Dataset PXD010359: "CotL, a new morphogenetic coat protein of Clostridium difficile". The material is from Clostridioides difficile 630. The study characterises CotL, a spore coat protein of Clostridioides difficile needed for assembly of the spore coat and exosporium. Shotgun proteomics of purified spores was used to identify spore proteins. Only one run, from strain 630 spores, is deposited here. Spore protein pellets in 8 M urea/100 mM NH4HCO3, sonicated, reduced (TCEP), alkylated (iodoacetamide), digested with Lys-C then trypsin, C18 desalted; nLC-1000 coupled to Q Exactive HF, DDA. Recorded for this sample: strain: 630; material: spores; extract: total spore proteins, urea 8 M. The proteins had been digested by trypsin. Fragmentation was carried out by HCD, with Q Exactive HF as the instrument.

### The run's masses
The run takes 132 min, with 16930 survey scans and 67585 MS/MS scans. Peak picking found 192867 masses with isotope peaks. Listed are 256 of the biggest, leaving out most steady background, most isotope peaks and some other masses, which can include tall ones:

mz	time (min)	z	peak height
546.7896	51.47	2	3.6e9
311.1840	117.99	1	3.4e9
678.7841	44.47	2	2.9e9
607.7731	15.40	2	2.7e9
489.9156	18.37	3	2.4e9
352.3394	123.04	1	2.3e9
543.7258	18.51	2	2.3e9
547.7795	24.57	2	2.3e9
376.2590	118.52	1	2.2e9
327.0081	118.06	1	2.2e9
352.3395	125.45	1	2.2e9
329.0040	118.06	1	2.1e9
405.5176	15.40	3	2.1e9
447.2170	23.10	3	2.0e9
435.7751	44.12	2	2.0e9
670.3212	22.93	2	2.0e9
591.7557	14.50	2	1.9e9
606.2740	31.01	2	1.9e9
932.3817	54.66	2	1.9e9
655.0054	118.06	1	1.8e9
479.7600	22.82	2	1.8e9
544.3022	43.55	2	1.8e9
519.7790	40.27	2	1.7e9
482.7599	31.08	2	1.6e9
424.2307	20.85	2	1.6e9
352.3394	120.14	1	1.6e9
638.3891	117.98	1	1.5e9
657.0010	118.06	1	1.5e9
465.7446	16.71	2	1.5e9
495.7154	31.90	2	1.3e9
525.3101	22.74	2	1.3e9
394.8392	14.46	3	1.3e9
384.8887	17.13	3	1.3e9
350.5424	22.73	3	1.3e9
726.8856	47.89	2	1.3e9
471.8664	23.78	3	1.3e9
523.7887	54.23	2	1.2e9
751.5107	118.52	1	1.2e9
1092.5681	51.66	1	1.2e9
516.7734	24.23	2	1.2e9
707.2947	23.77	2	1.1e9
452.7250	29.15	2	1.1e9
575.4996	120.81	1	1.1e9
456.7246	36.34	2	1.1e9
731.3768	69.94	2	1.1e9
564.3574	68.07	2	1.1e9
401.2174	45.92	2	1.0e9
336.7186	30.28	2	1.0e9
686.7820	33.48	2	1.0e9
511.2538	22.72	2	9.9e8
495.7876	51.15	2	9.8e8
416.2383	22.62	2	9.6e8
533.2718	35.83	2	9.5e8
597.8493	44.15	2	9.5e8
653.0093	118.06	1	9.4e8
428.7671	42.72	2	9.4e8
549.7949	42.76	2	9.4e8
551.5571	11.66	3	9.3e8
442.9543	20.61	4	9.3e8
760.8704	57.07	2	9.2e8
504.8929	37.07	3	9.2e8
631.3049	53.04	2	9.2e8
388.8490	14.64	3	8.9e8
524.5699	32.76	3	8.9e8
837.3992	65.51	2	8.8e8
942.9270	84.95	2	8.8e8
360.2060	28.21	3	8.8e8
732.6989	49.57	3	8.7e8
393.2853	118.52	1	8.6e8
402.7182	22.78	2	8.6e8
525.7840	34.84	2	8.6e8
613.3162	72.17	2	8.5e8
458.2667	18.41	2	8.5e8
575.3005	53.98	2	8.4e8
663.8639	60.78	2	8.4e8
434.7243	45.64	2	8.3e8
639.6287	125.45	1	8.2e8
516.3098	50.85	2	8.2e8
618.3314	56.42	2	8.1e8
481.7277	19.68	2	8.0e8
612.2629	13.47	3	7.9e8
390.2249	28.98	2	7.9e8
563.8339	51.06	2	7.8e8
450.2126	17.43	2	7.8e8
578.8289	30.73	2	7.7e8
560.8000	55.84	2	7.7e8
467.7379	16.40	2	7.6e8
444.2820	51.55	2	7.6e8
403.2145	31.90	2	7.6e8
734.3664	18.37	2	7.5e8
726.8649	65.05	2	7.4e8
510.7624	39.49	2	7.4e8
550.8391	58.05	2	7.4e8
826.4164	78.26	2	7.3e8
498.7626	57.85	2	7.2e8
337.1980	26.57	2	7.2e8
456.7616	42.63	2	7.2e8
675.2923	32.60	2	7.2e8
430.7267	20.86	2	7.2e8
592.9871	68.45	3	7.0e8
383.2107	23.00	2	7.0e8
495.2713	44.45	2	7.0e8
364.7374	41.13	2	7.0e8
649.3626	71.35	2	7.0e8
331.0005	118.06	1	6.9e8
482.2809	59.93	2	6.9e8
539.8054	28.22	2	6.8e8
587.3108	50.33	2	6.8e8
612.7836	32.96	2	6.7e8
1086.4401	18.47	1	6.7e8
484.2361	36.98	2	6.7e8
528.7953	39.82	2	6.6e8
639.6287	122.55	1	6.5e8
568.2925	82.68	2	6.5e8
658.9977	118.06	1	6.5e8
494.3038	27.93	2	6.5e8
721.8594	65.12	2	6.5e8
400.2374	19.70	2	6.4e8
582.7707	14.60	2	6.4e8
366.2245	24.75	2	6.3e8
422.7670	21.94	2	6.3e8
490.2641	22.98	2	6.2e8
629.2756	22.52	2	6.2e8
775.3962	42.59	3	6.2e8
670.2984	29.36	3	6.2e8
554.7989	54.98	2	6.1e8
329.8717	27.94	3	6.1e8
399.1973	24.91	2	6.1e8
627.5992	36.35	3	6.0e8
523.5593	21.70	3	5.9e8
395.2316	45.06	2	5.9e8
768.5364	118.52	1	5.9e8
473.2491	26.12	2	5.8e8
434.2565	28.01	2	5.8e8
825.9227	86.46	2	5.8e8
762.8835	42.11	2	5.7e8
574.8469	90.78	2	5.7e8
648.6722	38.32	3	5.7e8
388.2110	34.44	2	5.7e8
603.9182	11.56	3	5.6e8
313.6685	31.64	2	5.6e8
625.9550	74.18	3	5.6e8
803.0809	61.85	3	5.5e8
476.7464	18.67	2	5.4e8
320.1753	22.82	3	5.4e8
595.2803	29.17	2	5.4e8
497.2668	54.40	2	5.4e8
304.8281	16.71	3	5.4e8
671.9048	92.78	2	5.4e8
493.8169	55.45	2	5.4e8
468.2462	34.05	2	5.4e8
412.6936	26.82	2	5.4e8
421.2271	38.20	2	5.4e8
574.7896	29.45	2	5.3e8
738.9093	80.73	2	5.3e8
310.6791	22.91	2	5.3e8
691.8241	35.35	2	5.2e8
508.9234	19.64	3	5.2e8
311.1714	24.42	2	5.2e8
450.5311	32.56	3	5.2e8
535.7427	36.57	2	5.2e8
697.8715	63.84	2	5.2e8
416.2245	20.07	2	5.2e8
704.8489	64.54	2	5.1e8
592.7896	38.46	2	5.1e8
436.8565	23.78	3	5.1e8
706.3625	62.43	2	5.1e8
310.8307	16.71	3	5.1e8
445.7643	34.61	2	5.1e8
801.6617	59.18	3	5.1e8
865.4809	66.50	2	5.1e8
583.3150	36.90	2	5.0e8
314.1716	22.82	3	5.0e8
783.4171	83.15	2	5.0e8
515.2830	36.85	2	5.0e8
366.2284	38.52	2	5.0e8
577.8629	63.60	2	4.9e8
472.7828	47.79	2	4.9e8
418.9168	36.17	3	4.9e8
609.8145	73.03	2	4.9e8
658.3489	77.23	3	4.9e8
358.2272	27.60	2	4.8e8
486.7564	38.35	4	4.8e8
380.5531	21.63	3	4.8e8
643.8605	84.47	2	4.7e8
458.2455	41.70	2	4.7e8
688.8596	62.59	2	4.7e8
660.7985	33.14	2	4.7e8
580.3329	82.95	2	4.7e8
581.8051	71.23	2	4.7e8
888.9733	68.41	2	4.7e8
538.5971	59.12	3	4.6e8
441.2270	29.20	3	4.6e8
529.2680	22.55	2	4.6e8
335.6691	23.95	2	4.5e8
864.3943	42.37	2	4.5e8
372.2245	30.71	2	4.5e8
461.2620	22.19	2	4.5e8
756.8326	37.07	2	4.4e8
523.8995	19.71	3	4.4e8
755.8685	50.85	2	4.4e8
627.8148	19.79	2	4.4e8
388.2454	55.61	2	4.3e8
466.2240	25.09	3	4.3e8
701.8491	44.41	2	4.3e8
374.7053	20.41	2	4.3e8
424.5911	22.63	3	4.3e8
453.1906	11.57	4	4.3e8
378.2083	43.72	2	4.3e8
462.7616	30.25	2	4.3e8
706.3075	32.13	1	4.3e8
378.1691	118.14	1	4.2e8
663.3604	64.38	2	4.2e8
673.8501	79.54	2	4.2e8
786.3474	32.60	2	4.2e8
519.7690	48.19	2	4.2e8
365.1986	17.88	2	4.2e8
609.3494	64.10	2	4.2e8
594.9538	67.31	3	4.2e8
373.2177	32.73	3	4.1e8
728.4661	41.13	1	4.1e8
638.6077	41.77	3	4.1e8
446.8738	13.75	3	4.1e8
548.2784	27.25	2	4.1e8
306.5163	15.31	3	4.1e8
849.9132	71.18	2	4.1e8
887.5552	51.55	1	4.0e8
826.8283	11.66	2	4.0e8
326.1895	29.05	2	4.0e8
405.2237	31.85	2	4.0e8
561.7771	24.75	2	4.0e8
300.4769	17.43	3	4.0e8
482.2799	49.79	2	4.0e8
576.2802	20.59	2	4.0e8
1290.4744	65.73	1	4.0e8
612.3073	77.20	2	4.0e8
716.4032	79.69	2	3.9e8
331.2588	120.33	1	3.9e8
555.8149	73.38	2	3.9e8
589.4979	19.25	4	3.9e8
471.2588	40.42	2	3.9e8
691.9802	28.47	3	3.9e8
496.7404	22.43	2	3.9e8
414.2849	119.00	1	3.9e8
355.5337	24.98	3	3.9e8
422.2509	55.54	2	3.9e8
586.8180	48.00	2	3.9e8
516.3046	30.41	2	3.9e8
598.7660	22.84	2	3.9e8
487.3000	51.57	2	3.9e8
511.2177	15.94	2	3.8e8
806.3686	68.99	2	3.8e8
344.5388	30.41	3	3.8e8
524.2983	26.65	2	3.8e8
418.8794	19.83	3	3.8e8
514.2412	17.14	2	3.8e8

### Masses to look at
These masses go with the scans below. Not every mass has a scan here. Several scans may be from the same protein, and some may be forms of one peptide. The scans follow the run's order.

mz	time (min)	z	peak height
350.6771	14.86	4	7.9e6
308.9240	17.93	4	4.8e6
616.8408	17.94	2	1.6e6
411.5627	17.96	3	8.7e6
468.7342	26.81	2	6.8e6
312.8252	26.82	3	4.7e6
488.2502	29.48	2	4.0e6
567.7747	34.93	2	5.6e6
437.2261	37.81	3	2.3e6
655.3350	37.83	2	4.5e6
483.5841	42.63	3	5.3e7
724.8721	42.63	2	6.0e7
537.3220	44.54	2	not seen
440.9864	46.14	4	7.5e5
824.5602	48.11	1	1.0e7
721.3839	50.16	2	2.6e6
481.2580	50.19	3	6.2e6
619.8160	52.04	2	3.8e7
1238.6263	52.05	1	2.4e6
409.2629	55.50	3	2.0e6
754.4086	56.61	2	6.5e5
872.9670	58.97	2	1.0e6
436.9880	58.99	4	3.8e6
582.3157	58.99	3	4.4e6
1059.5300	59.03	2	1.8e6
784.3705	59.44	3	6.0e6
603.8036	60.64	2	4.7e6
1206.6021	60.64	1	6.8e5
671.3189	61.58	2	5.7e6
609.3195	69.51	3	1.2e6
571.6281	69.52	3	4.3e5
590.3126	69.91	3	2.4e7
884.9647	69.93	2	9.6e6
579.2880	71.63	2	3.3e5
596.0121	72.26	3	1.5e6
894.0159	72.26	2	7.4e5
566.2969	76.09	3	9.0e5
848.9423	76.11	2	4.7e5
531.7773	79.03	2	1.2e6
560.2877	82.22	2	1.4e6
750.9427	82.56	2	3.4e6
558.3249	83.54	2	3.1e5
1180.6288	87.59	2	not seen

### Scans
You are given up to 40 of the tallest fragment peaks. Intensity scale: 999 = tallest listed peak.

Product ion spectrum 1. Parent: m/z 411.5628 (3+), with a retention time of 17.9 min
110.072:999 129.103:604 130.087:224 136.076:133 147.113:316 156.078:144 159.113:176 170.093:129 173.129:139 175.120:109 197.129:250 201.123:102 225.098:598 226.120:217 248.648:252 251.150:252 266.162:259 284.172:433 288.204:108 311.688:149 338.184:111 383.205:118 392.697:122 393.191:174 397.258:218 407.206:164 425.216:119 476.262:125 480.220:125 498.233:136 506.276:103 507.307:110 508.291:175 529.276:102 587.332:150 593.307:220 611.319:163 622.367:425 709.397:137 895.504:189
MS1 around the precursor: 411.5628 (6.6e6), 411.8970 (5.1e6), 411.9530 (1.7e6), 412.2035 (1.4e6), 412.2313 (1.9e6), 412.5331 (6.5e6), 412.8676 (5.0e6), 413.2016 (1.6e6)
Peptide candidates:
- LSHSVSPQIHK, almost certain
From: Shikimate dehydrogenase (NADP(+)) (aroE1, Q187E7)
Peaks accounted for: 110.072: imm(H) | 129.103: y1-H2O | 130.087: y1-NH3 | 147.113: y1 | 173.129: a2 | 201.123: b2 | 225.098: internal SH | 226.120: internal PQ | 251.150: internal IH | 266.162: y2-H2O | 284.172: y2 | 311.688: y5²⁺ | 338.184: b3 | 397.258: y3 | 407.206: b4-H2O | 425.216: b4 | 476.262: internal PQIH | 506.276: b5-H2O | 507.307: y4-H2O | 508.291: y4-NH3 | 593.307: b6-H2O | 611.319: b6 | 622.367: y5 | 709.397: y6 | 895.504: y8

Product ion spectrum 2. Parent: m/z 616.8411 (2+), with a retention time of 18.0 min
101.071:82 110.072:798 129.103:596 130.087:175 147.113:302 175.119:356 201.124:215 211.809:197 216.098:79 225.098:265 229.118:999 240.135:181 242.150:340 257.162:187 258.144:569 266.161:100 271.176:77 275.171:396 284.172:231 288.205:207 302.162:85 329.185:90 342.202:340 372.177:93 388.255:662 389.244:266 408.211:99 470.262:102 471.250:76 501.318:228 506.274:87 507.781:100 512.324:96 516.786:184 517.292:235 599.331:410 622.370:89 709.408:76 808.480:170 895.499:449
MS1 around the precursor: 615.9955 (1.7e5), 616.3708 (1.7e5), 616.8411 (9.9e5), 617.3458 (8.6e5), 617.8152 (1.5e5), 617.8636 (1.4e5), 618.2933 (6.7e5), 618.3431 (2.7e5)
Same neutral mass as scan 1, at another charge and at about the same time. Recurring here: that scan's b2, y1, y2, y5, y6 and y8.
Peptide candidates:
- LSHSVSPQIHK, almost certain
From: Shikimate dehydrogenase (NADP(+)) (aroE1, Q187E7)
Peaks accounted for: 101.071: imm(Q) | 110.072: imm(H) | 129.103: y1-H2O | 130.087: y1-NH3 | 147.113: y1 | 201.124: b2 | 266.161: y2-H2O | 284.172: y2 | 506.274: b5-H2O | 507.781: y9-H2O²⁺ | 516.786: y9²⁺ | 517.292: y9²⁺ 13C | 622.370: y5 | 709.408: y6 | 808.480: y7 | 895.499: y8

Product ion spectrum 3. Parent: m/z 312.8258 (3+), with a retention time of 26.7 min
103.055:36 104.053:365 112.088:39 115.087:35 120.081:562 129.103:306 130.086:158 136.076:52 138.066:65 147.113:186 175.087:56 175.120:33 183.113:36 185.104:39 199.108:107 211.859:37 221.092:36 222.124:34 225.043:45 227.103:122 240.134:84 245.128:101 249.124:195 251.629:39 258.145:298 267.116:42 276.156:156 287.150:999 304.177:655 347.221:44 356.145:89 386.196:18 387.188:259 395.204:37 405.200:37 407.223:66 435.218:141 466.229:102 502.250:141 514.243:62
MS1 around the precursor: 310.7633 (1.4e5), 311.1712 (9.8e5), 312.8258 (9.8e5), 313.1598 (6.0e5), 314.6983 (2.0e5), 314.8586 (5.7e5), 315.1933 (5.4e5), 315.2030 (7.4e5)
Peptide candidates:
- FRMPEEK, almost certain
From: Pyridoxal phosphate-dependent transferase (CD630_25020, Q182I8)
Peaks accounted for: 104.053: imm(M) | 112.088: imm(R-NH3) | 120.081: imm(F) | 129.103: y1-H2O | 130.086: y1-NH3 | 147.113: y1 | 199.108: internal PE-CO | 227.103: internal PE | 251.629: y4²⁺ | 258.145: y2-H2O | 276.156: y2 | 287.150: b2-NH3 | 304.177: b2 | 356.145: internal PEE | 386.196: y6-H2O²⁺ | 387.188: y3-H2O | 395.204: y6²⁺ | 405.200: y3 | 407.223: a3 | 435.218: b3 | 502.250: y4 | 514.243: internal RMPE

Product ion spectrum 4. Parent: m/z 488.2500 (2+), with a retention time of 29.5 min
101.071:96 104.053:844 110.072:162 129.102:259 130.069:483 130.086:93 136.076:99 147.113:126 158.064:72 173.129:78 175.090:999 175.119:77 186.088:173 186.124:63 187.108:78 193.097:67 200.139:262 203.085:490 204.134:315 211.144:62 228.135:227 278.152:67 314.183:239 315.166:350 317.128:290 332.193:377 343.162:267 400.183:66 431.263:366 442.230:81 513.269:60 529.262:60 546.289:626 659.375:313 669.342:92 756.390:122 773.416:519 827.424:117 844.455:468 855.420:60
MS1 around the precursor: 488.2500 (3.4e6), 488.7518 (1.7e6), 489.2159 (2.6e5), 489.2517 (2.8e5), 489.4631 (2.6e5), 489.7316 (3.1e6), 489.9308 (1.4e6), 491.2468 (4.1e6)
Peptide candidates:
- MANIDVQGK, almost certain
From: Shikimate dehydrogenase (NADP(+)) (aroE1, Q187E7)
Peaks accounted for: 101.071: imm(Q) | 104.053: imm(M) | 129.102: y1-H2O | 130.086: y1-NH3 | 147.113: y1 | 175.090: a2 | 186.088: internal AN | 186.124: y2-H2O | 187.108: y2-NH3 | 200.139: internal NI-CO | 203.085: b2 | 204.134: y2 | 228.135: internal NI | 314.183: y3-H2O | 315.166: y3-NH3 | 317.128: b3 | 332.193: y3 | 343.162: internal NID | 400.183: internal DVQG | 431.263: y4 | 442.230: internal NIDV | 529.262: y5-NH3 | 546.289: y5 | 659.375: y6 | 756.390: y7-NH3 | 773.416: y7 | 827.424: y8-NH3 | 844.455: y8

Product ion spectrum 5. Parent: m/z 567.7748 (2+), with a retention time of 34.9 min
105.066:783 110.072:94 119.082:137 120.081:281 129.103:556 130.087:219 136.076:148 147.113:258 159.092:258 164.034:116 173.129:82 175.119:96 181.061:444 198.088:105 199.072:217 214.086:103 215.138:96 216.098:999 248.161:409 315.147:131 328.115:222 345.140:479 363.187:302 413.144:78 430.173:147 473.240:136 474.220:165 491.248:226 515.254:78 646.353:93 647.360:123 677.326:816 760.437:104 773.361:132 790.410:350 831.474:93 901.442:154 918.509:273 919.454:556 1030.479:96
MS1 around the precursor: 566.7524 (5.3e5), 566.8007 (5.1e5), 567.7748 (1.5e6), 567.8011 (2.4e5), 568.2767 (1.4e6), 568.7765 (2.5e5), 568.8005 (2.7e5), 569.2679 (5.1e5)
Peptide candidates:
- SQEIWQDTK, almost certain
From: Shikimate dehydrogenase (NADP(+)) (aroE1, Q187E7)
Peaks accounted for: 129.103: y1-H2O | 130.087: y1-NH3 | 147.113: y1 | 159.092: imm(W) | 198.088: b2-H2O | 199.072: b2-NH3 | 216.098: b2 | 248.161: y2 | 315.147: internal WQ | 328.115: b3-NH3 | 345.140: b3 | 363.187: y3 | 430.173: internal WQD | 473.240: y4-H2O | 474.220: y4-NH3 | 491.248: y4 | 515.254: y8-H2O²⁺ | 677.326: y5 | 790.410: y6 | 901.442: y7-H2O | 919.454: y7 | 1030.479: y8-NH3

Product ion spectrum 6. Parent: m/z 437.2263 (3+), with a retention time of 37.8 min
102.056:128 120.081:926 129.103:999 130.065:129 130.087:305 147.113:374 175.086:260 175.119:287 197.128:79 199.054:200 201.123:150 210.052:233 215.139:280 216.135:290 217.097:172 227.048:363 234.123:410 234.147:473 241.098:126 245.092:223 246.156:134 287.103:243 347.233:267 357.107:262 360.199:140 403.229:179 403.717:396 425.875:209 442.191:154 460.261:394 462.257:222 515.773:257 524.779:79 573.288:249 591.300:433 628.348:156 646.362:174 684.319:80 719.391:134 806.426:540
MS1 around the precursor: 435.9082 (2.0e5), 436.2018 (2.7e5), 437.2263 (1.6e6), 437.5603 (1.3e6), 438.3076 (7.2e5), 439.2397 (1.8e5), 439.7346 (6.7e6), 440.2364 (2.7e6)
Peptide candidates:
- NFEISKEDISK, almost certain
From: Shikimate dehydrogenase (NADP(+)) (aroE1, Q187E7)
Peaks accounted for: 102.056: imm(E) | 120.081: imm(F) | 129.103: y1-H2O | 130.087: y1-NH3 | 147.113: y1 | 201.123: internal IS | 216.135: y2-H2O | 234.123: a2 | 234.147: y2 | 245.092: b2-NH3 | 347.233: y3 | 360.199: y6²⁺ | 403.717: y7²⁺ | 460.261: y8²⁺ | 462.257: y4 | 515.773: y9-H2O²⁺ | 524.779: y9²⁺ | 573.288: y5-H2O | 591.300: y5 | 719.391: y6 | 806.426: y7

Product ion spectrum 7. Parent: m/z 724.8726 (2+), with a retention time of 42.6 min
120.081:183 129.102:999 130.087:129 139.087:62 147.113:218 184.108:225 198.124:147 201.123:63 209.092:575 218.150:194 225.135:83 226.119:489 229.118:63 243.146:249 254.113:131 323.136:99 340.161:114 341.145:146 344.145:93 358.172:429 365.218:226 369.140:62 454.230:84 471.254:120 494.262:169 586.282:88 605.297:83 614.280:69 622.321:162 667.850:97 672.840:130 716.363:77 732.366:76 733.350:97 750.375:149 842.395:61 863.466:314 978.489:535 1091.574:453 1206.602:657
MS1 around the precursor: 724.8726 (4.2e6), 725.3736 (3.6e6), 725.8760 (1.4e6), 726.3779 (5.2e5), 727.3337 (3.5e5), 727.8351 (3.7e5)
Peptide candidates:
- NKDIDLQQEFAK, almost certain
From: Pyridoxal phosphate-dependent transferase (CD630_25020, Q182I8)
Peaks accounted for: 120.081: imm(F) | 129.102: y1-H2O | 130.087: y1-NH3 | 147.113: y1 | 201.123: y2-NH3 | 218.150: y2 | 225.135: b2-H2O | 226.119: b2-NH3 | 229.118: internal DI | 243.146: b2 | 340.161: b3-H2O | 341.145: b3-NH3 | 344.145: internal DID | 358.172: b3 | 365.218: y3 | 454.230: b4-NH3 | 471.254: b4 | 494.262: y4 | 586.282: b5 | 605.297: y5-NH3 | 622.321: y5 | 667.850: y11²⁺ | 716.363: precursor-NH3²⁺ | 732.366: y6-H2O | 733.350: y6-NH3 | 750.375: y6 | 863.466: y7 | 978.489: y8 | 1091.574: y9 | 1206.602: y10

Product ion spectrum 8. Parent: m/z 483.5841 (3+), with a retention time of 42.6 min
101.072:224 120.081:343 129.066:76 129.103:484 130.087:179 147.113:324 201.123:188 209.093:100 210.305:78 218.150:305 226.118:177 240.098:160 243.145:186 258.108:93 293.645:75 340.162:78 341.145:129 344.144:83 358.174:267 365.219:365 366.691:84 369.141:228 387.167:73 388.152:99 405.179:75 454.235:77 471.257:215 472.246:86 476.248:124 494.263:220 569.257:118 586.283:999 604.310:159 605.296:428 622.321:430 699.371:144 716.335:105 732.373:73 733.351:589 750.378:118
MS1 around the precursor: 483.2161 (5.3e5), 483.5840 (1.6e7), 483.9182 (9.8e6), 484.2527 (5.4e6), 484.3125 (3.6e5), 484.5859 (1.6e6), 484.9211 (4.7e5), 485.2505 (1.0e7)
The same neutral mass as scan 7, in a different charge state and at about the same time. Shared peaks include that scan's b4, b5, y1, y2, y3, y4, y5 and y6.
Peptide candidates:
- NKDIDLQQEFAK, almost certain
From: Pyridoxal phosphate-dependent transferase (CD630_25020, Q182I8)
Peaks accounted for: 101.072: imm(Q) | 120.081: imm(F) | 129.103: y1-H2O | 130.087: y1-NH3 | 147.113: y1 | 201.123: y2-NH3 | 218.150: y2 | 226.118: b2-NH3 | 240.098: internal QE-H2O | 243.145: b2 | 258.108: internal QE | 293.645: b5²⁺ | 340.162: b3-H2O | 341.145: b3-NH3 | 344.144: internal DID | 358.174: b3 | 365.219: y3 | 366.691: y6-H2O²⁺ | 387.167: internal QEF-H2O | 405.179: internal QEF | 454.235: b4-NH3 | 471.257: b4 | 476.248: y4-H2O | 494.263: y4 | 569.257: b5-NH3 | 586.283: b5 | 604.310: y5-H2O | 605.296: y5-NH3 | 622.321: y5 | 699.371: b6 | 732.373: y6-H2O | 733.351: y6-NH3 | 750.378: y6

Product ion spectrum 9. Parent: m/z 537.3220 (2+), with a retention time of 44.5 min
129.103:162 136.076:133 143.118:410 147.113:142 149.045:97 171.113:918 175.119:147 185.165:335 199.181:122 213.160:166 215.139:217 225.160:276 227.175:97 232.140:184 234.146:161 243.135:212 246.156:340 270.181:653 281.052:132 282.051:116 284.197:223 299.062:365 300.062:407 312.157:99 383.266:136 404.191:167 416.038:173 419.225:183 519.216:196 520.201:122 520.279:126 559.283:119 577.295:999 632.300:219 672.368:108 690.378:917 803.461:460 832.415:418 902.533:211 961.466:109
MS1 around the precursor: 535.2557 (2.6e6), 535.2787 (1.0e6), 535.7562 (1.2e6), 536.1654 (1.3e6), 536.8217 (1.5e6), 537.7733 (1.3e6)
Peptide candidates:
- VAVILGTGGASK with an M+1 precursor, almost certain
From: Shikimate dehydrogenase (NADP(+)) (aroE1, Q187E7)
Peaks accounted for: 129.103: y1-H2O | 143.118: a2 | 147.113: y1 | 171.113: b2 | 185.165: internal VI-CO | 199.181: internal IL-CO | 213.160: internal VI | 227.175: internal IL | 234.146: y2 | 270.181: b3 | 284.197: internal AVI | 383.266: b4 | 419.225: y5 | 559.283: y7-H2O | 577.295: y7 | 672.368: y8-H2O | 690.378: y8 | 803.461: y9 | 902.533: y10

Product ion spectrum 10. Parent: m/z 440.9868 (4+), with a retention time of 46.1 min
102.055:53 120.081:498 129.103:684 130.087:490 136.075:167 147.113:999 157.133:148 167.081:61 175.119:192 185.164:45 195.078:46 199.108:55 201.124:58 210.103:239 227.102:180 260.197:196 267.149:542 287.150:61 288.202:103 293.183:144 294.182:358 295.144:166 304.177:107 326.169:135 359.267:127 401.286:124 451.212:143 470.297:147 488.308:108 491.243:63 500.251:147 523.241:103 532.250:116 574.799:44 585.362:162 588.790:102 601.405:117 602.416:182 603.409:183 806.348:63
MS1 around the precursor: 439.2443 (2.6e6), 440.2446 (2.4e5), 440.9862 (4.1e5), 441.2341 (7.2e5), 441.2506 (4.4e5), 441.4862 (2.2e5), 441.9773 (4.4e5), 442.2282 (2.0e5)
Peptide candidates:
- FRM[+15.9949]PEEKELPEVIK, almost certain
From: Pyridoxal phosphate-dependent transferase (CD630_25020, Q182I8)
Peaks accounted for: 102.055: imm(E) | 120.081: imm(F) | 129.103: y1-H2O | 130.087: y1-NH3 | 147.113: y1 | 199.108: internal PE-CO | 227.102: internal PE | 260.197: y2 | 287.150: b2-NH3 | 293.183: y5²⁺ | 304.177: b2 | 326.169: internal PEV | 359.267: y3 | 451.212: b3 | 470.297: y4-H2O | 488.308: y4 | 523.241: b8-H2O²⁺ | 532.250: b8²⁺ | 585.362: y5 | 588.790: b9²⁺ | 806.348: b6

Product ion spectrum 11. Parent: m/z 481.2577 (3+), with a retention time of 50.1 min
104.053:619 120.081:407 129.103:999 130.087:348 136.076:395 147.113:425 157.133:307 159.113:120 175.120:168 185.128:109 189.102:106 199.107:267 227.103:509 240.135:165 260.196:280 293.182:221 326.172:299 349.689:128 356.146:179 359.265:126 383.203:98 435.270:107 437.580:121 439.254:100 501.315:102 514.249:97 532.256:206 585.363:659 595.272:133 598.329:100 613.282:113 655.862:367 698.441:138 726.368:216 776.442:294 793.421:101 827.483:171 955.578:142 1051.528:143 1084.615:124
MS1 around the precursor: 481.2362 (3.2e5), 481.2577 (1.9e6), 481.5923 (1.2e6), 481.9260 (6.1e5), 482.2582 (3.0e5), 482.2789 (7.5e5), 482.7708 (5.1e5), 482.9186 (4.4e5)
Against scan 10, this peptide measures about 319.17 Da lighter. Recurring here: scan 10's y1, y2, y3, y5 and y5²⁺.
Peptide candidates:
- MPEEKELPEVIK, almost certain
From: Pyridoxal phosphate-dependent transferase (CD630_25020, Q182I8)
Peaks accounted for: 104.053: imm(M) | 129.103: y1-H2O | 130.087: y1-NH3 | 147.113: y1 | 260.196: y2 | 293.182: y5²⁺ | 326.172: internal PEV | 356.146: internal PEE | 359.265: y3 | 437.580: y11³⁺ | 439.254: internal LPEV | 585.363: y5 | 598.329: y10-H2O²⁺ | 613.282: internal PEEKE | 655.862: y11²⁺ | 698.441: y6 | 726.368: internal PEEKEL | 827.483: y7 | 955.578: y8 | 1084.615: y9

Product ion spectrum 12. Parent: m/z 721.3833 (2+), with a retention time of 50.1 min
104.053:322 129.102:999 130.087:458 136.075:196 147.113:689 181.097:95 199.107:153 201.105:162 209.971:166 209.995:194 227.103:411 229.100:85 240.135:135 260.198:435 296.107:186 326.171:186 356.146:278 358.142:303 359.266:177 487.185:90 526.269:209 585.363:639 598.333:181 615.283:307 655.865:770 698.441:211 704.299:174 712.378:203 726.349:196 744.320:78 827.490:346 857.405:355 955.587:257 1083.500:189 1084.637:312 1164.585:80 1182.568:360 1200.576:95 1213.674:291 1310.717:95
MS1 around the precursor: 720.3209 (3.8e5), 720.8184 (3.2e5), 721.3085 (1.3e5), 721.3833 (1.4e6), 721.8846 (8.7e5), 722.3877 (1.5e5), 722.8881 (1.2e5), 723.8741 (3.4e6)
Same neutral mass as scan 11, in a different charge state and at about the same time. The peaks in common include that scan's y2, y3, y5, y6, y7, y8, y9 and y11²⁺.
Peptide candidates:
- MPEEKELPEVIK, almost certain
From: Pyridoxal phosphate-dependent transferase (CD630_25020, Q182I8)
Peaks accounted for: 104.053: imm(M) | 129.102: y1-H2O | 130.087: y1-NH3 | 147.113: y1 | 199.107: internal PE-CO | 201.105: a2 | 227.103: internal PE | 229.100: b2 | 260.198: y2 | 326.171: internal PEV | 356.146: internal PEE | 358.142: b3 | 359.266: y3 | 487.185: b4 | 585.363: y5 | 598.333: y10-H2O²⁺ | 615.283: b5 | 655.865: y11²⁺ | 698.441: y6 | 712.378: precursor-H2O²⁺ | 744.320: b6 | 827.490: y7 | 857.405: b7 | 955.587: y8 | 1083.500: b9 | 1084.637: y9 | 1182.568: b10 | 1213.674: y10 | 1310.717: y11

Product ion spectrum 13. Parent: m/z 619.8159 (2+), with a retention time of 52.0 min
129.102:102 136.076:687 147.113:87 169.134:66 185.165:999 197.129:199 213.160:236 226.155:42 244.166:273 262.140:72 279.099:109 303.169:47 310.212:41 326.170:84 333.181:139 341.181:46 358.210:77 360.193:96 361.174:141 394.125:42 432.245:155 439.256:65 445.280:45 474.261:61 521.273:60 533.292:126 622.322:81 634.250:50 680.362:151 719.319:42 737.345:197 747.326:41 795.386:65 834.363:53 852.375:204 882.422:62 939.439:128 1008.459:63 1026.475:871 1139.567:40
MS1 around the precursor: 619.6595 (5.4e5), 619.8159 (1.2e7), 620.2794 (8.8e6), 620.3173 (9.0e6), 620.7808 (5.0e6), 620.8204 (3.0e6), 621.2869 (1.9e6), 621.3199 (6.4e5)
Peptide candidates:
- VISGSDFTGLDK, almost certain
From: Pyridoxal phosphate-dependent transferase (CD630_25020, Q182I8)
Peaks accounted for: 129.102: y1-H2O | 147.113: y1 | 185.165: a2 | 213.160: b2 | 262.140: y2 | 432.245: y4 | 533.292: y5 | 680.362: y6 | 795.386: y7 | 882.422: y8 | 939.439: y9 | 1008.459: y10-H2O | 1026.475: y10 | 1139.567: y11

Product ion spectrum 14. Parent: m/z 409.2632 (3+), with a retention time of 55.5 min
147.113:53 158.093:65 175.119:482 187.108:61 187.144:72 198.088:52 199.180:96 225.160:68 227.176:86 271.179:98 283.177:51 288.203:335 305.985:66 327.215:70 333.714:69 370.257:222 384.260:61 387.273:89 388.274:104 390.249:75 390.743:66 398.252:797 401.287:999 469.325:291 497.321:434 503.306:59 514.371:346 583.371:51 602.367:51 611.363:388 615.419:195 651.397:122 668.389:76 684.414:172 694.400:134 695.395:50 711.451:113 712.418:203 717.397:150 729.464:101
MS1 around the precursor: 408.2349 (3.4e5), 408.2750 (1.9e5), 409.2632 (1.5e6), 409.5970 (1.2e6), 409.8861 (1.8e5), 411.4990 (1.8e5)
Peptide candidates:
- RIGAVNTILLR, almost certain
From: Shikimate dehydrogenase (NADP(+)) (aroE1, Q187E7)
Peaks accounted for: 158.093: y1-NH3 | 175.119: y1 | 199.180: internal IL-CO | 227.176: internal IL | 271.179: y2-NH3 | 288.203: y2 | 327.215: b3 | 370.257: a4 | 384.260: y3-NH3 | 398.252: b4 | 401.287: y3 | 469.325: a5 | 497.321: b5 | 514.371: y4 | 583.371: a6 | 611.363: b6 | 615.419: y5 | 684.414: a7 | 694.400: b7-H2O | 711.451: y6-H2O | 712.418: b7 | 729.464: y6

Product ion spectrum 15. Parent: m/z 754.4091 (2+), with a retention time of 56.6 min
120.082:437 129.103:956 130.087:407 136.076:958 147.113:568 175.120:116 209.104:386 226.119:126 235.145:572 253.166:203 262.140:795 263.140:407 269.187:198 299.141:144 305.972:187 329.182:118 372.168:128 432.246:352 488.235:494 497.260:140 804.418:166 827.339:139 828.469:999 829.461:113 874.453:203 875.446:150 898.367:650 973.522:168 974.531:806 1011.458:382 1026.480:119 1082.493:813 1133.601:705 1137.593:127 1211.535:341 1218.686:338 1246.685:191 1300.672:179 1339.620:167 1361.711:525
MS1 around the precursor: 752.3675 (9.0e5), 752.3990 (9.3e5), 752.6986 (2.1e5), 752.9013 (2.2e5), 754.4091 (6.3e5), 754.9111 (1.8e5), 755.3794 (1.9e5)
Compared with scan 13, this peptide measures about 269.19 Da heavier. Recurring here: scan 13's y1, y2, y4 and y10.
Peptide candidates:
- IRVISGSDFTGLDK, highly likely
From: Pyridoxal phosphate-dependent transferase (CD630_25020, Q182I8)
Peaks accounted for: 120.082: imm(F) | 129.103: y1-H2O | 130.087: y1-NH3 | 147.113: y1 | 253.166: b2-NH3 | 262.140: y2 | 432.246: y4 | 828.469: b8 | 1026.480: y10 | 1133.601: b11 | 1218.686: a12 | 1246.685: b12 | 1361.711: b13

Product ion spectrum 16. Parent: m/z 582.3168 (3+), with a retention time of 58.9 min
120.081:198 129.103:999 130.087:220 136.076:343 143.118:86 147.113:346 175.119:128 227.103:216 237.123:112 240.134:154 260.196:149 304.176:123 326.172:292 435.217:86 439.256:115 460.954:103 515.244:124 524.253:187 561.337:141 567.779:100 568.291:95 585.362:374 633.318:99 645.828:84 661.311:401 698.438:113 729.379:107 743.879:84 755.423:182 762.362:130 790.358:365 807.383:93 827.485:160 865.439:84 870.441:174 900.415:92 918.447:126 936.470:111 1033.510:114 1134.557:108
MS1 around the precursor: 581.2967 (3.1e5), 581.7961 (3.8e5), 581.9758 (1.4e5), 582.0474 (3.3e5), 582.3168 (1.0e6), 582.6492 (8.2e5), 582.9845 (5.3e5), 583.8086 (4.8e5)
Compared with scan 10, this peptide measures about 15.99 Da lighter. The peaks in common include scan 10's b2, y1, y2 and y5. Moved by the same mass, divided by the ion's charge: that scan's b3 to 435.217, b6 to 790.358, b8²⁺ to 524.253.
Peptide candidates:
- FRMPEEKELPEVIK, almost certain
From: Pyridoxal phosphate-dependent transferase (CD630_25020, Q182I8)
Peaks accounted for: 120.081: imm(F) | 129.103: y1-H2O | 130.087: y1-NH3 | 147.113: y1 | 227.103: internal PE | 260.196: y2 | 304.176: b2 | 326.172: internal PEV | 435.217: b3 | 439.256: internal LPEV | 515.244: b4-NH3 | 524.253: b8²⁺ | 585.362: y5 | 633.318: a5 | 661.311: b5 | 698.438: y6 | 762.362: a6 | 790.358: b6 | 827.485: y7 | 918.447: b7

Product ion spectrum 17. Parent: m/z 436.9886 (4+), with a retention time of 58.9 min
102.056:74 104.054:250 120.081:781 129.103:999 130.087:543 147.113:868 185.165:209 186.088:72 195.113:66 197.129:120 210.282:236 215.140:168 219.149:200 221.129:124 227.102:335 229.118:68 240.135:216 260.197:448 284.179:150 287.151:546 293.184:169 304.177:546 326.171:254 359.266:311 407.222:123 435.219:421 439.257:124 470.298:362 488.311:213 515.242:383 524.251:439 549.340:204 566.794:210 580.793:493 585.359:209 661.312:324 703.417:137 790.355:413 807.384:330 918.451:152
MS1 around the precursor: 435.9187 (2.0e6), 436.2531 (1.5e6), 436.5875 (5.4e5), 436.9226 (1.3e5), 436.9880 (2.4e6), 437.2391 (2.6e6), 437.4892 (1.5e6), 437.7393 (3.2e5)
Same neutral mass as scan 16, in a different charge state and at about the same time. The peaks in common include that scan's b3, b5, b6, b7, b8²⁺, y1, y2 and y5.
Peptide candidates:
- FRMPEEKELPEVIK, almost certain
From: Pyridoxal phosphate-dependent transferase (CD630_25020, Q182I8)
Peaks accounted for: 102.056: imm(E) | 104.054: imm(M) | 120.081: imm(F) | 129.103: y1-H2O | 130.087: y1-NH3 | 147.113: y1 | 227.102: internal PE | 229.118: internal EV | 260.197: y2 | 284.179: y5-H2O²⁺ | 287.151: b2-NH3 | 293.184: y5²⁺ | 304.177: b2 | 326.171: internal PEV | 359.266: y3 | 407.222: a3 | 435.219: b3 | 439.257: internal LPEV | 470.298: y4-H2O | 488.311: y4 | 515.242: b4-NH3 | 524.251: b8²⁺ | 580.793: b9²⁺ | 585.359: y5 | 661.312: b5 | 790.355: b6 | 918.451: b7

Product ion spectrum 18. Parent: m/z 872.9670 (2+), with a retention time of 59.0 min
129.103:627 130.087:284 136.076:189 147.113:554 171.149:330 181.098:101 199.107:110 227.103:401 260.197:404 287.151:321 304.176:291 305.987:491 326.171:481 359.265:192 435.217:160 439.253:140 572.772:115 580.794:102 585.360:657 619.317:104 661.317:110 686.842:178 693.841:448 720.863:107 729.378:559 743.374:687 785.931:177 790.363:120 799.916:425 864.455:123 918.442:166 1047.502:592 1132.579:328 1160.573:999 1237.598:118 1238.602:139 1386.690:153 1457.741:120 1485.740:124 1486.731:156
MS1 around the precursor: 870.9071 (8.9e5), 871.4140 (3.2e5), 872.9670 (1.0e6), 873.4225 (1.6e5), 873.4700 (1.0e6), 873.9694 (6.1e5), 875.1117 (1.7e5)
The same neutral mass as scan 17, in a different charge state and at about the same time. Recurring here: that scan's b5, b6, b7, b9²⁺, y1, y2, y3 and y5.
Peptide candidates:
- FRMPEEKELPEVIK, almost certain
From: Pyridoxal phosphate-dependent transferase (CD630_25020, Q182I8)
Peaks accounted for: 129.103: y1-H2O | 130.087: y1-NH3 | 147.113: y1 | 199.107: internal PE-CO | 227.103: internal PE | 260.197: y2 | 287.151: b2-NH3 | 304.176: b2 | 326.171: internal PEV | 359.265: y3 | 435.217: b3 | 439.253: internal LPEV | 580.794: b9²⁺ | 585.360: y5 | 661.317: b5 | 693.841: b11²⁺ | 743.374: b12²⁺ | 790.363: b6 | 799.916: b13²⁺ | 864.455: precursor-NH3²⁺ | 918.442: b7 | 1047.502: b8 | 1132.579: a9 | 1160.573: b9 | 1457.741: a12 | 1485.740: b12 | 1486.731: b12 13C

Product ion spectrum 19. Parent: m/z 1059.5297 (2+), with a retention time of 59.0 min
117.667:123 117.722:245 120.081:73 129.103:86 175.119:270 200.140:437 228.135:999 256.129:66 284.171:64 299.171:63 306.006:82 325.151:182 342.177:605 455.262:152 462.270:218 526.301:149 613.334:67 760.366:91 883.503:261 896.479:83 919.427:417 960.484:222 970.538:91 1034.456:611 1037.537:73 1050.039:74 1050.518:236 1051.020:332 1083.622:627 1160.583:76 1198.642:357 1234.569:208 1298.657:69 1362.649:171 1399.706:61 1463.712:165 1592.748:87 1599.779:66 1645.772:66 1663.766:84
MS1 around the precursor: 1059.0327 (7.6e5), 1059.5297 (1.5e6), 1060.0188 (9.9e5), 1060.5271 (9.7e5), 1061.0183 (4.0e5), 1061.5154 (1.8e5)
Peptide candidates:
- NLNIAETSDTVSIM[+15.9949]TVEHK, highly likely
From: Pyridoxal phosphate-dependent transferase (CD630_25020, Q182I8)
Peaks accounted for: 129.103: y1-H2O | 200.140: a2 | 228.135: b2 | 284.171: y2 | 299.171: internal NIA | 325.151: b3-NH3 | 342.177: b3 | 455.262: b4 | 526.301: b5 | 613.334: y5 | 760.366: y6 | 896.479: y8-CH4SO | 960.484: y8 | 1050.518: precursor-H2O²⁺ | 1051.020: precursor-NH3²⁺ | 1160.583: y10 | 1298.657: y12-CH4SO | 1362.649: y12 | 1399.706: y13-CH4SO | 1463.712: y13 | 1592.748: y14 | 1599.779: y15-CH4SO | 1645.772: y15-H2O | 1663.766: y15

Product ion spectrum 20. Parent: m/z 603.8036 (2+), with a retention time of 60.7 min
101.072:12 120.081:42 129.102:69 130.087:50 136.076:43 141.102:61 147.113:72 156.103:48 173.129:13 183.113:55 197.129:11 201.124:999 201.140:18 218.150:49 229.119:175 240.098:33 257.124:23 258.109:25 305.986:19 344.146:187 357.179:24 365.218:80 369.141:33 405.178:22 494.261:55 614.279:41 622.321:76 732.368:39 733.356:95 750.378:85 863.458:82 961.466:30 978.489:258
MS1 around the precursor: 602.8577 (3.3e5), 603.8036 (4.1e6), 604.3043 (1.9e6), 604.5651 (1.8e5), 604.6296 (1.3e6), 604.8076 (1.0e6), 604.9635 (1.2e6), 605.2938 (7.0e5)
Compared with scan 8, the neutral mass is about 242.14 Da lighter. Recurring here: that scan's y1, y2, y3, y4, y5 and y6. Moved by the same mass: scan 8's b4 to 229.119 (b2 here), b5 to 344.146 (b3 here).
Peptide candidates:
- DIDLQQEFAK, almost certain
From: Pyridoxal phosphate-dependent transferase (CD630_25020, Q182I8)
Peaks accounted for: 101.072: imm(Q) | 120.081: imm(F) | 129.102: y1-H2O | 130.087: y1-NH3 | 147.113: y1 | 201.124: a2 | 218.150: y2 | 229.119: b2 | 240.098: internal QE-H2O | 257.124: internal QQ | 258.109: internal QE | 344.146: b3 | 357.179: internal DLQ | 365.218: y3 | 405.178: internal QEF | 494.261: y4 | 622.321: y5 | 732.368: y6-H2O | 733.356: y6-NH3 | 750.378: y6 | 863.458: y7 | 961.466: y8-NH3 | 978.489: y8

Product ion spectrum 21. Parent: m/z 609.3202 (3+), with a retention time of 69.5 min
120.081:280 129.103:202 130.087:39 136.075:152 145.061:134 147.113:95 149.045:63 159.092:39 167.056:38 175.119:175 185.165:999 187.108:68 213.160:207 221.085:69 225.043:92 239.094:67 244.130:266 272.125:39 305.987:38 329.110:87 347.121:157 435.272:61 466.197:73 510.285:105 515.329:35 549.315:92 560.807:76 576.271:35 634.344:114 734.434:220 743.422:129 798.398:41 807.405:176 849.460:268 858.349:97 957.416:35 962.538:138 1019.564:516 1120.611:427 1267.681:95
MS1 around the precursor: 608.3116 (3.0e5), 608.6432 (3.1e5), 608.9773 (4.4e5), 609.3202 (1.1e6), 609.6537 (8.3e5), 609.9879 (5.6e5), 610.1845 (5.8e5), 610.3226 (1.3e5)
Relative to scan 13, this peptide measures about 587.32 Da heavier. The peaks in common include that scan's b2. Shifted by that mass: scan 13's y1 to 734.434 (y5 here), y2 to 849.460 (y6 here), y4 to 1019.564 (y8 here), y5 to 1120.611 (y9 here), y6 to 1267.681 (y10 here).
Peptide candidates:
- VISGSDFTGLDK[+57.0215]NFIR, highly likely
From: Pyridoxal phosphate-dependent transferase (CD630_25020, Q182I8)
Peaks accounted for: 120.081: imm(F) | 145.061: internal SG | 175.119: y1 | 185.165: a2 | 213.160: b2 | 347.121: internal SGSD | 435.272: y3 | 510.285: y8²⁺ | 549.315: y4 | 560.807: y9²⁺ | 634.344: y10²⁺ | 734.434: y5 | 798.398: y14-H2O²⁺ | 807.405: y14²⁺ | 849.460: y6 | 962.538: y7 | 1019.564: y8 | 1120.611: y9 | 1267.681: y10

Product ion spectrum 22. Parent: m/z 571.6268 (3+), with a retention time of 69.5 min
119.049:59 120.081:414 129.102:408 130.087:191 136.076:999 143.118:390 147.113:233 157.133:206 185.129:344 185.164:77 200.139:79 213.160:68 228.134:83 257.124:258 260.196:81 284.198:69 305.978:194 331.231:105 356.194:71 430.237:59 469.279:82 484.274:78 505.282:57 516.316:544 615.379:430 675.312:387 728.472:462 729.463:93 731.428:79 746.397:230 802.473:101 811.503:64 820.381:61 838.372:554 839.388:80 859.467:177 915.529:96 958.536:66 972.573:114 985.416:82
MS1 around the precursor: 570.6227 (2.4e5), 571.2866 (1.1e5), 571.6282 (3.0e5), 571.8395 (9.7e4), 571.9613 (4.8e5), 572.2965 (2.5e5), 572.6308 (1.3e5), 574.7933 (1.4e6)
Peptide candidates:
- KTC[+57.0215]DGLYM[+15.9949]LVGQAIK, almost certain
From: Shikimate dehydrogenase (NADP(+)) (aroE1, Q187E7)
Peaks accounted for: 129.102: y1-H2O | 130.087: y1-NH3 | 136.076: imm(Y) | 147.113: y1 | 157.133: internal AI-CO | 185.129: internal AI | 185.164: internal LV-CO | 213.160: internal LV | 257.124: internal GQA | 260.196: y2 | 331.231: y3 | 356.194: internal VGQA | 516.316: y5 | 615.379: y6 | 675.312: b6 | 728.472: y7 | 811.503: y8-CH4SO | 820.381: b7-H2O | 838.372: b7 | 985.416: b8

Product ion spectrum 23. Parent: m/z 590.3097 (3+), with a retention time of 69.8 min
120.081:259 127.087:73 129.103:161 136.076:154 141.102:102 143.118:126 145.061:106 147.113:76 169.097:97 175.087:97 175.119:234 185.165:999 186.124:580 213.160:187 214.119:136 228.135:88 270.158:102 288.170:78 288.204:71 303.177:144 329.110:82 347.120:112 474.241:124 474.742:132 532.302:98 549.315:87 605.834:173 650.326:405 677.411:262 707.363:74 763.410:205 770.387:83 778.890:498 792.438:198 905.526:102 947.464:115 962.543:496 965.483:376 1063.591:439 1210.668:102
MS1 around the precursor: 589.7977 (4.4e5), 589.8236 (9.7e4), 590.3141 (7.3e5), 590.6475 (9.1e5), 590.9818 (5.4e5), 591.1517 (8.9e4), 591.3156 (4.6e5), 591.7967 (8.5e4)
Relative to scan 21, the neutral mass is about 57.03 Da lighter. Recurring here: scan 21's b2, y1 and y4. Moved by the same mass: that scan's y5 to 677.411, y6 to 792.438, y7 to 905.526, y8 to 962.543, y9 to 1063.591.
Peptide candidates:
- VISGSDFTGLDKNFIR, almost certain
From: Pyridoxal phosphate-dependent transferase (CD630_25020, Q182I8)
Peaks accounted for: 120.081: imm(F) | 145.061: internal SG | 175.119: y1 | 185.165: a2 | 213.160: b2 | 288.204: y2 | 347.120: internal SGSD | 532.302: y9²⁺ | 549.315: y4 | 605.834: y10²⁺ | 677.411: y5 | 778.890: y14²⁺ | 792.438: y6 | 905.526: y7 | 962.543: y8 | 1063.591: y9 | 1210.668: y10

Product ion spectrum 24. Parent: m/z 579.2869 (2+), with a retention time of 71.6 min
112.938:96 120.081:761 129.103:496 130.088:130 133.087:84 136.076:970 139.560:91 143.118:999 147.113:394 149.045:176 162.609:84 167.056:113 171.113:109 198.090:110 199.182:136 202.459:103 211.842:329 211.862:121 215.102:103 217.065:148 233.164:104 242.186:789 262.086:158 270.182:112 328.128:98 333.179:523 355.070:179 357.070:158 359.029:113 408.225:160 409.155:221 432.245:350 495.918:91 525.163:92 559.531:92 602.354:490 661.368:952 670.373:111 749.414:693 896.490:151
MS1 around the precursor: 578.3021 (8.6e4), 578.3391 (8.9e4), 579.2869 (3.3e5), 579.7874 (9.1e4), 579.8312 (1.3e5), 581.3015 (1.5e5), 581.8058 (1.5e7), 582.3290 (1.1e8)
Peptide candidates:
- M[+15.9949]NFFGLVGEK, almost certain
From: Shikimate dehydrogenase (NADP(+)) (aroE1, Q187E7)
Peaks accounted for: 120.081: imm(F) | 129.103: y1-H2O | 130.088: y1-NH3 | 147.113: y1 | 262.086: b2 | 270.182: internal GLV | 333.179: y3 | 409.155: b3 | 432.245: y4 | 602.354: y6 | 749.414: y7 | 896.490: y8

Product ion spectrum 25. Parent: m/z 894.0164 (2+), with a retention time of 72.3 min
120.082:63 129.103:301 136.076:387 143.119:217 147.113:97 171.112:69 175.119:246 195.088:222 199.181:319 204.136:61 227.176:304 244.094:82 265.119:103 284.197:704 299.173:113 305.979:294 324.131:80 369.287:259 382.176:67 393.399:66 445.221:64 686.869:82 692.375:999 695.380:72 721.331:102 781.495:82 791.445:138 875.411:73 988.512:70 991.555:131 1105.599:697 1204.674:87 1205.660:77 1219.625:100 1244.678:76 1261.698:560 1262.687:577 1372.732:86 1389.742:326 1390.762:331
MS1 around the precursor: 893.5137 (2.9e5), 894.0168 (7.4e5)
Peptide candidates:
- LLGIQGVNVTVPYKER with an M+1 precursor, almost certain
From: Shikimate dehydrogenase (NADP(+)) (aroE1, Q187E7)
Peaks accounted for: 136.076: imm(Y) | 143.119: internal LG-CO | 171.112: internal LG | 175.119: y1 | 199.181: a2 | 227.176: b2 | 284.197: b3 | 299.173: internal GIQ | 686.869: y12-NH3²⁺ | 692.375: y5 | 695.380: y12²⁺ | 791.445: y6 | 991.555: y8 | 1105.599: y9 | 1204.674: y10 | 1244.678: y11-NH3 | 1261.698: y11 | 1372.732: y12-NH3 | 1389.742: y12

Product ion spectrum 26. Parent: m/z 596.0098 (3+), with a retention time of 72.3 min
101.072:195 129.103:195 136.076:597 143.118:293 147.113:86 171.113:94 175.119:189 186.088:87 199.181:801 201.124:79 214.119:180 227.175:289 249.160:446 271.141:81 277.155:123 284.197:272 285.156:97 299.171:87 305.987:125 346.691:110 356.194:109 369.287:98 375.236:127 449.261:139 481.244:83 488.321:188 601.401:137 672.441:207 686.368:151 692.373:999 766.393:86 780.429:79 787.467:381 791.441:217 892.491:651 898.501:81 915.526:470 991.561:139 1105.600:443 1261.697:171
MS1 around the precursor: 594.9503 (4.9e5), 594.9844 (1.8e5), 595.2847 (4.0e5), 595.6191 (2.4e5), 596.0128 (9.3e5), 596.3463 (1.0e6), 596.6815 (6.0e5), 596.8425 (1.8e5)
Peptide candidates:
- LLGIQGVNVTVPYKER, almost certain
From: Shikimate dehydrogenase (NADP(+)) (aroE1, Q187E7)
Peaks accounted for: 101.072: imm(Q) | 136.076: imm(Y) | 143.118: internal LG-CO | 171.113: internal LG | 175.119: y1 | 186.088: internal QG | 199.181: a2 | 201.124: internal VT | 214.119: internal VN | 227.175: b2 | 271.141: internal GVN | 284.197: b3 | 285.156: internal QGV | 299.171: internal GIQ | 346.691: y5²⁺ | 356.194: internal GIQG | 686.368: y12-H2O²⁺ | 692.373: y5 | 780.429: y14²⁺ | 791.441: y6 | 892.491: y7 | 991.561: y8 | 1105.600: y9 | 1261.697: y11

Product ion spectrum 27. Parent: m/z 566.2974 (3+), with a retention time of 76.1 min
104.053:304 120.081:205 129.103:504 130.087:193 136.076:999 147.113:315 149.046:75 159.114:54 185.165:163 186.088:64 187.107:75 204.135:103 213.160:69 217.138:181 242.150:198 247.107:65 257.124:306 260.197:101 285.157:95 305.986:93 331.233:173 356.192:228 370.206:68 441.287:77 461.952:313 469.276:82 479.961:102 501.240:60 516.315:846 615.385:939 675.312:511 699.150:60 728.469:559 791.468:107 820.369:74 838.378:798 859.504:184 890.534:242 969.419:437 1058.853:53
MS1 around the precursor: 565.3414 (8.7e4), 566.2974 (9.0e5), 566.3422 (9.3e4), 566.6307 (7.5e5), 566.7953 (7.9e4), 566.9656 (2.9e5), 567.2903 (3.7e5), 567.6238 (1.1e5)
Relative to scan 22, this peptide measures about 15.99 Da lighter. Recurring here: that scan's b6, b7, y1, y2, y3, y5, y6 and y7. Moved by the same mass: scan 22's b8 to 969.419.
Peptide candidates:
- KTC[+57.0215]DGLYMLVGQAIK, almost certain
From: Shikimate dehydrogenase (NADP(+)) (aroE1, Q187E7)
Peaks accounted for: 104.053: imm(M) | 129.103: y1-H2O | 130.087: y1-NH3 | 136.076: imm(Y) | 147.113: y1 | 185.165: internal LV-CO | 186.088: internal GQ | 213.160: internal LV | 257.124: internal GQA | 260.197: y2 | 285.157: internal VGQ | 331.233: y3 | 356.192: internal VGQA | 370.206: internal GQAI | 516.315: y5 | 615.385: y6 | 675.312: b6 | 728.469: y7 | 820.369: b7-H2O | 838.378: b7 | 859.504: y8 | 969.419: b8

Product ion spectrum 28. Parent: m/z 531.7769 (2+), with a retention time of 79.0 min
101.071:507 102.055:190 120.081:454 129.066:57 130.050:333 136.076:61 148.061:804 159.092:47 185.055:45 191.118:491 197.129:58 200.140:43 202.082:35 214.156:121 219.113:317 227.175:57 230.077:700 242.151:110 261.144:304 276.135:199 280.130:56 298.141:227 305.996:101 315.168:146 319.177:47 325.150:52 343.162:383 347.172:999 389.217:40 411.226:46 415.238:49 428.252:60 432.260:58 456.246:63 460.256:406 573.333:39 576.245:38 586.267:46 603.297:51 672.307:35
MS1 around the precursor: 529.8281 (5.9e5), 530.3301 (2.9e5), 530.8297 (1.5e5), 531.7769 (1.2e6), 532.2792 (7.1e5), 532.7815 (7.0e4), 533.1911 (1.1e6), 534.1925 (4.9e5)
Peptide candidates:
- AFQIIDNIE, almost certain
From: Pyridoxal phosphate-dependent transferase (CD630_25020, Q182I8)
Peaks accounted for: 101.071: imm(Q) | 102.055: imm(E) | 120.081: imm(F) | 130.050: y1-H2O | 148.061: y1 | 191.118: a2 | 202.082: internal DN-CO | 214.156: internal QI-CO | 219.113: b2 | 227.175: internal II | 230.077: internal DN | 242.151: internal QI | 261.144: y2 | 276.135: internal FQ | 319.177: a3 | 343.162: internal IDN | 347.172: b3 | 389.217: internal FQI | 432.260: a4 | 456.246: internal IIDN | 460.256: b4 | 586.267: y5-NH3 | 603.297: y5

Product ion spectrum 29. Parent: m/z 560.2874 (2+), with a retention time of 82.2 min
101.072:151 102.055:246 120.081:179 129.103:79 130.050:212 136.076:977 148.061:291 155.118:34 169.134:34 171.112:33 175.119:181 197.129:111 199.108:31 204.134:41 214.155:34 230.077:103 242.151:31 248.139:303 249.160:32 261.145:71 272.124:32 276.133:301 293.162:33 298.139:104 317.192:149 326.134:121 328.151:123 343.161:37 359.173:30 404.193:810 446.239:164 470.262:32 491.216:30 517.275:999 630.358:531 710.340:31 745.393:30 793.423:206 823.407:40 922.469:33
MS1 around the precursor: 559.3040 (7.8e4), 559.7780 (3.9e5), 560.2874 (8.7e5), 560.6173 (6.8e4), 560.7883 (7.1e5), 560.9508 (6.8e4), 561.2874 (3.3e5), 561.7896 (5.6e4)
Relative to scan 28, this peptide measures about 57.02 Da heavier. Recurring here: scan 28's y1 and y2. Moved by the same mass: that scan's b2 to 276.133, b3 to 404.193, b4 to 517.275.
Peptide candidates:
- [+57.0215]-AFQIIDNIE, more likely than not
From: Pyridoxal phosphate-dependent transferase (CD630_25020, Q182I8), if the peptide is right
Peaks accounted for: 101.072: a1 | 102.055: imm(E) | 120.081: imm(F) | 130.050: y1-H2O | 148.061: y1 | 214.155: internal QI-CO | 230.077: internal DN | 242.151: internal QI | 248.139: a2 | 261.145: y2 | 276.133: b2 | 343.161: internal IDN | 404.193: b3 | 470.262: internal QIID | 517.275: b4 | 630.358: b5 | 745.393: b6

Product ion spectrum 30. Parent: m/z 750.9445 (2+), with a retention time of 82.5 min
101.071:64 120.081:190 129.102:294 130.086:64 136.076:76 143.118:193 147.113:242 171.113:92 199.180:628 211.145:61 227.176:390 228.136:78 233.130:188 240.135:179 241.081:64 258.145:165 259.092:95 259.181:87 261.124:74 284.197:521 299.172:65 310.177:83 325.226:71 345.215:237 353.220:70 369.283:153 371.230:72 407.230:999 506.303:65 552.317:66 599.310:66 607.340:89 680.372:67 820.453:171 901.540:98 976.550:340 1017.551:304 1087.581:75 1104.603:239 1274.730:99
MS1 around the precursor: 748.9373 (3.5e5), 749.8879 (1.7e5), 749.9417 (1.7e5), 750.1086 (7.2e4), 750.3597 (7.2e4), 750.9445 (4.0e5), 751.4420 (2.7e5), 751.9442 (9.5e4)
Relative to scan 26, this peptide measures about 285.13 Da lighter. Recurring here: that scan's b2 and b3. Shifted by that mass: that scan's y5 to 407.230 (y3 here), y6 to 506.303 (y4 here), y9 to 820.453 (y7 here), y11 to 976.550 (y9 here).
Peptide candidates:
- LLGIQGVNVTVPYK, almost certain
From: Shikimate dehydrogenase (NADP(+)) (aroE1, Q187E7)
Peaks accounted for: 101.071: imm(Q) | 129.102: y1-H2O | 130.086: y1-NH3 | 136.076: imm(Y) | 143.118: internal LG-CO | 147.113: y1 | 171.113: internal LG | 199.180: a2 | 227.176: b2 | 233.130: internal PY-CO | 261.124: internal PY | 284.197: b3 | 299.172: internal GIQ | 310.177: y2 | 407.230: y3 | 506.303: y4 | 607.340: y5 | 820.453: y7 | 976.550: y9 | 1087.581: y10-NH3 | 1104.603: y10 | 1274.730: y12

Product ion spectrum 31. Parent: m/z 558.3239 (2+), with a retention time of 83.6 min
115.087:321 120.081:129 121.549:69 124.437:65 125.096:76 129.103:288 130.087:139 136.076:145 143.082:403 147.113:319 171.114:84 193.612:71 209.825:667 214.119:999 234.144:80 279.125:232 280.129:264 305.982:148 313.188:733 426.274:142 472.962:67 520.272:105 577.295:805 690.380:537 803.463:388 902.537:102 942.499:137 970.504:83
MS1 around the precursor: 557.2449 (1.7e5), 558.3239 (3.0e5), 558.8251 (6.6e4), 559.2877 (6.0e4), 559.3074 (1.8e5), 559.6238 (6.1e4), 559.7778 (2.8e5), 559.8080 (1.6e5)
Peptide candidates:
- [+43.0058]-VAVILGTGGASK, highly likely
From: Shikimate dehydrogenase (NADP(+)) (aroE1, Q187E7)
Peaks accounted for: 115.087: a1 | 129.103: y1-H2O | 130.087: y1-NH3 | 143.082: b1 | 147.113: y1 | 171.114: internal AV | 214.119: b2 | 234.144: y2 | 313.188: b3 | 426.274: b4 | 520.272: y6 | 577.295: y7 | 690.380: y8 | 803.463: y9 | 902.537: y10

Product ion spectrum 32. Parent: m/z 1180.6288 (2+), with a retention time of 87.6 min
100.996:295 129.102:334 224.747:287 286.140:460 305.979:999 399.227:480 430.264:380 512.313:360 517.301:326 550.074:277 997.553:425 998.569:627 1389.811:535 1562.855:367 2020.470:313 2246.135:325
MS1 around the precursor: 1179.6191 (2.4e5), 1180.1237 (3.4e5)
Peptide candidates:
- GDIILNATPVGM[+15.9949]YPN[+0.9840]VGISPVSK with an M+1 precursor, about even
- GDIILNATPVGM[+15.9949]YPNVGISPVSK with an M+2 precursor, about even
From: Shikimate dehydrogenase (NADP(+)) (aroE1, Q187E7)
Fragments explained for the first candidate: 129.102: y1-H2O | 286.140: b3 | 399.227: b4 | 430.264: y4 | 512.313: b5 | 517.301: y5 | 998.569: y10

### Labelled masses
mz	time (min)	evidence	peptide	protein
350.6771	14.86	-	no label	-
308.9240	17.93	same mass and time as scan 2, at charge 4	LSHSVSPQIHK	aroE1
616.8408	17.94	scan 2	LSHSVSPQIHK	aroE1
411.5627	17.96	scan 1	LSHSVSPQIHK	aroE1
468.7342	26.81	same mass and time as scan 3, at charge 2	FRMPEEK	Pyridoxal phosphate-dependent transferase (Q182I8)
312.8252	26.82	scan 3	FRMPEEK	Pyridoxal phosphate-dependent transferase (Q182I8)
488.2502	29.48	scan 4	MANIDVQGK	aroE1
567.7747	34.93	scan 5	SQEIWQDTK	aroE1
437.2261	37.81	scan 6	NFEISKEDISK	aroE1
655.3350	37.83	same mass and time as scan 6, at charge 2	NFEISKEDISK	aroE1
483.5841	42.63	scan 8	NKDIDLQQEFAK	Pyridoxal phosphate-dependent transferase (Q182I8)
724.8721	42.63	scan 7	NKDIDLQQEFAK	Pyridoxal phosphate-dependent transferase (Q182I8)
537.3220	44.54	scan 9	VAVILGTGGASK with an M+1 precursor	aroE1
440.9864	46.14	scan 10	FRM[+15.9949]PEEKELPEVIK	Pyridoxal phosphate-dependent transferase (Q182I8)
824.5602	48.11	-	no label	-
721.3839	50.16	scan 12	MPEEKELPEVIK	Pyridoxal phosphate-dependent transferase (Q182I8)
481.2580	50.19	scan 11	MPEEKELPEVIK	Pyridoxal phosphate-dependent transferase (Q182I8)
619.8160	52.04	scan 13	VISGSDFTGLDK	Pyridoxal phosphate-dependent transferase (Q182I8)
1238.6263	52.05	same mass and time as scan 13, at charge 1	VISGSDFTGLDK	Pyridoxal phosphate-dependent transferase (Q182I8)
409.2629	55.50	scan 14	RIGAVNTILLR	aroE1
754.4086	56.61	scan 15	IRVISGSDFTGLDK	Pyridoxal phosphate-dependent transferase (Q182I8)
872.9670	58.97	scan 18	FRMPEEKELPEVIK	Pyridoxal phosphate-dependent transferase (Q182I8)
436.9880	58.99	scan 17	FRMPEEKELPEVIK	Pyridoxal phosphate-dependent transferase (Q182I8)
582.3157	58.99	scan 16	FRMPEEKELPEVIK	Pyridoxal phosphate-dependent transferase (Q182I8)
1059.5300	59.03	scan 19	NLNIAETSDTVSIM[+15.9949]TVEHK	Pyridoxal phosphate-dependent transferase (Q182I8)
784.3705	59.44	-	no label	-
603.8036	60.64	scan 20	DIDLQQEFAK	Pyridoxal phosphate-dependent transferase (Q182I8)
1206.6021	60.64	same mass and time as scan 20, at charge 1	DIDLQQEFAK	Pyridoxal phosphate-dependent transferase (Q182I8)
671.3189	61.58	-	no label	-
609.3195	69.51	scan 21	VISGSDFTGLDK[+57.0215]NFIR	Pyridoxal phosphate-dependent transferase (Q182I8)
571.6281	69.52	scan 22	KTC[+57.0215]DGLYM[+15.9949]LVGQAIK	aroE1
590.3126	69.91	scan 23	VISGSDFTGLDKNFIR	Pyridoxal phosphate-dependent transferase (Q182I8)
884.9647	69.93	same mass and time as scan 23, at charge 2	VISGSDFTGLDKNFIR	Pyridoxal phosphate-dependent transferase (Q182I8)
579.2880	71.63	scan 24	M[+15.9949]NFFGLVGEK	aroE1
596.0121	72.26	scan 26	LLGIQGVNVTVPYKER	aroE1
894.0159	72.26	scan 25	LLGIQGVNVTVPYKER with an M+1 precursor	aroE1
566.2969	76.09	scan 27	KTC[+57.0215]DGLYMLVGQAIK	aroE1
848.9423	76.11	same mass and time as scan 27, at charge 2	KTC[+57.0215]DGLYMLVGQAIK	aroE1
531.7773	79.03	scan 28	AFQIIDNIE	Pyridoxal phosphate-dependent transferase (Q182I8)
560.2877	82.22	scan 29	[+57.0215]-AFQIIDNIE (uncertain)	Pyridoxal phosphate-dependent transferase (Q182I8), if the peptide is right
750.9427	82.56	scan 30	LLGIQGVNVTVPYK	aroE1
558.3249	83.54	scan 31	[+43.0058]-VAVILGTGGASK	aroE1
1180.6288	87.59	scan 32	GDIILNATPVGM[+15.9949]YPN[+0.9840]VGISPVSK with an M+1 precursor (uncertain)	aroE1

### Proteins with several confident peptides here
- Scans 1, 2, 4, 5, 6, 9, 14, 22, 24, 25, 26, 27, 30, 31 and 32: 11 peptides of Shikimate dehydrogenase (NADP(+)) (aroE1, Q187E7). These scans cover residues 1-21, 35-45, 52-67, 81-91, 111-131, 175-197 and 228-251 of its 269 residues.
- Scans 3, 7, 8, 10, 11, 12, 13, 15, 16, 17, 18, 19, 20, 21, 23 and 28: 10 peptides of Pyridoxal phosphate-dependent transferase (CD630_25020, Q182I8). These scans cover residues 294-324 and 327-367 of its 367 residues. Scan 29 may belong here too.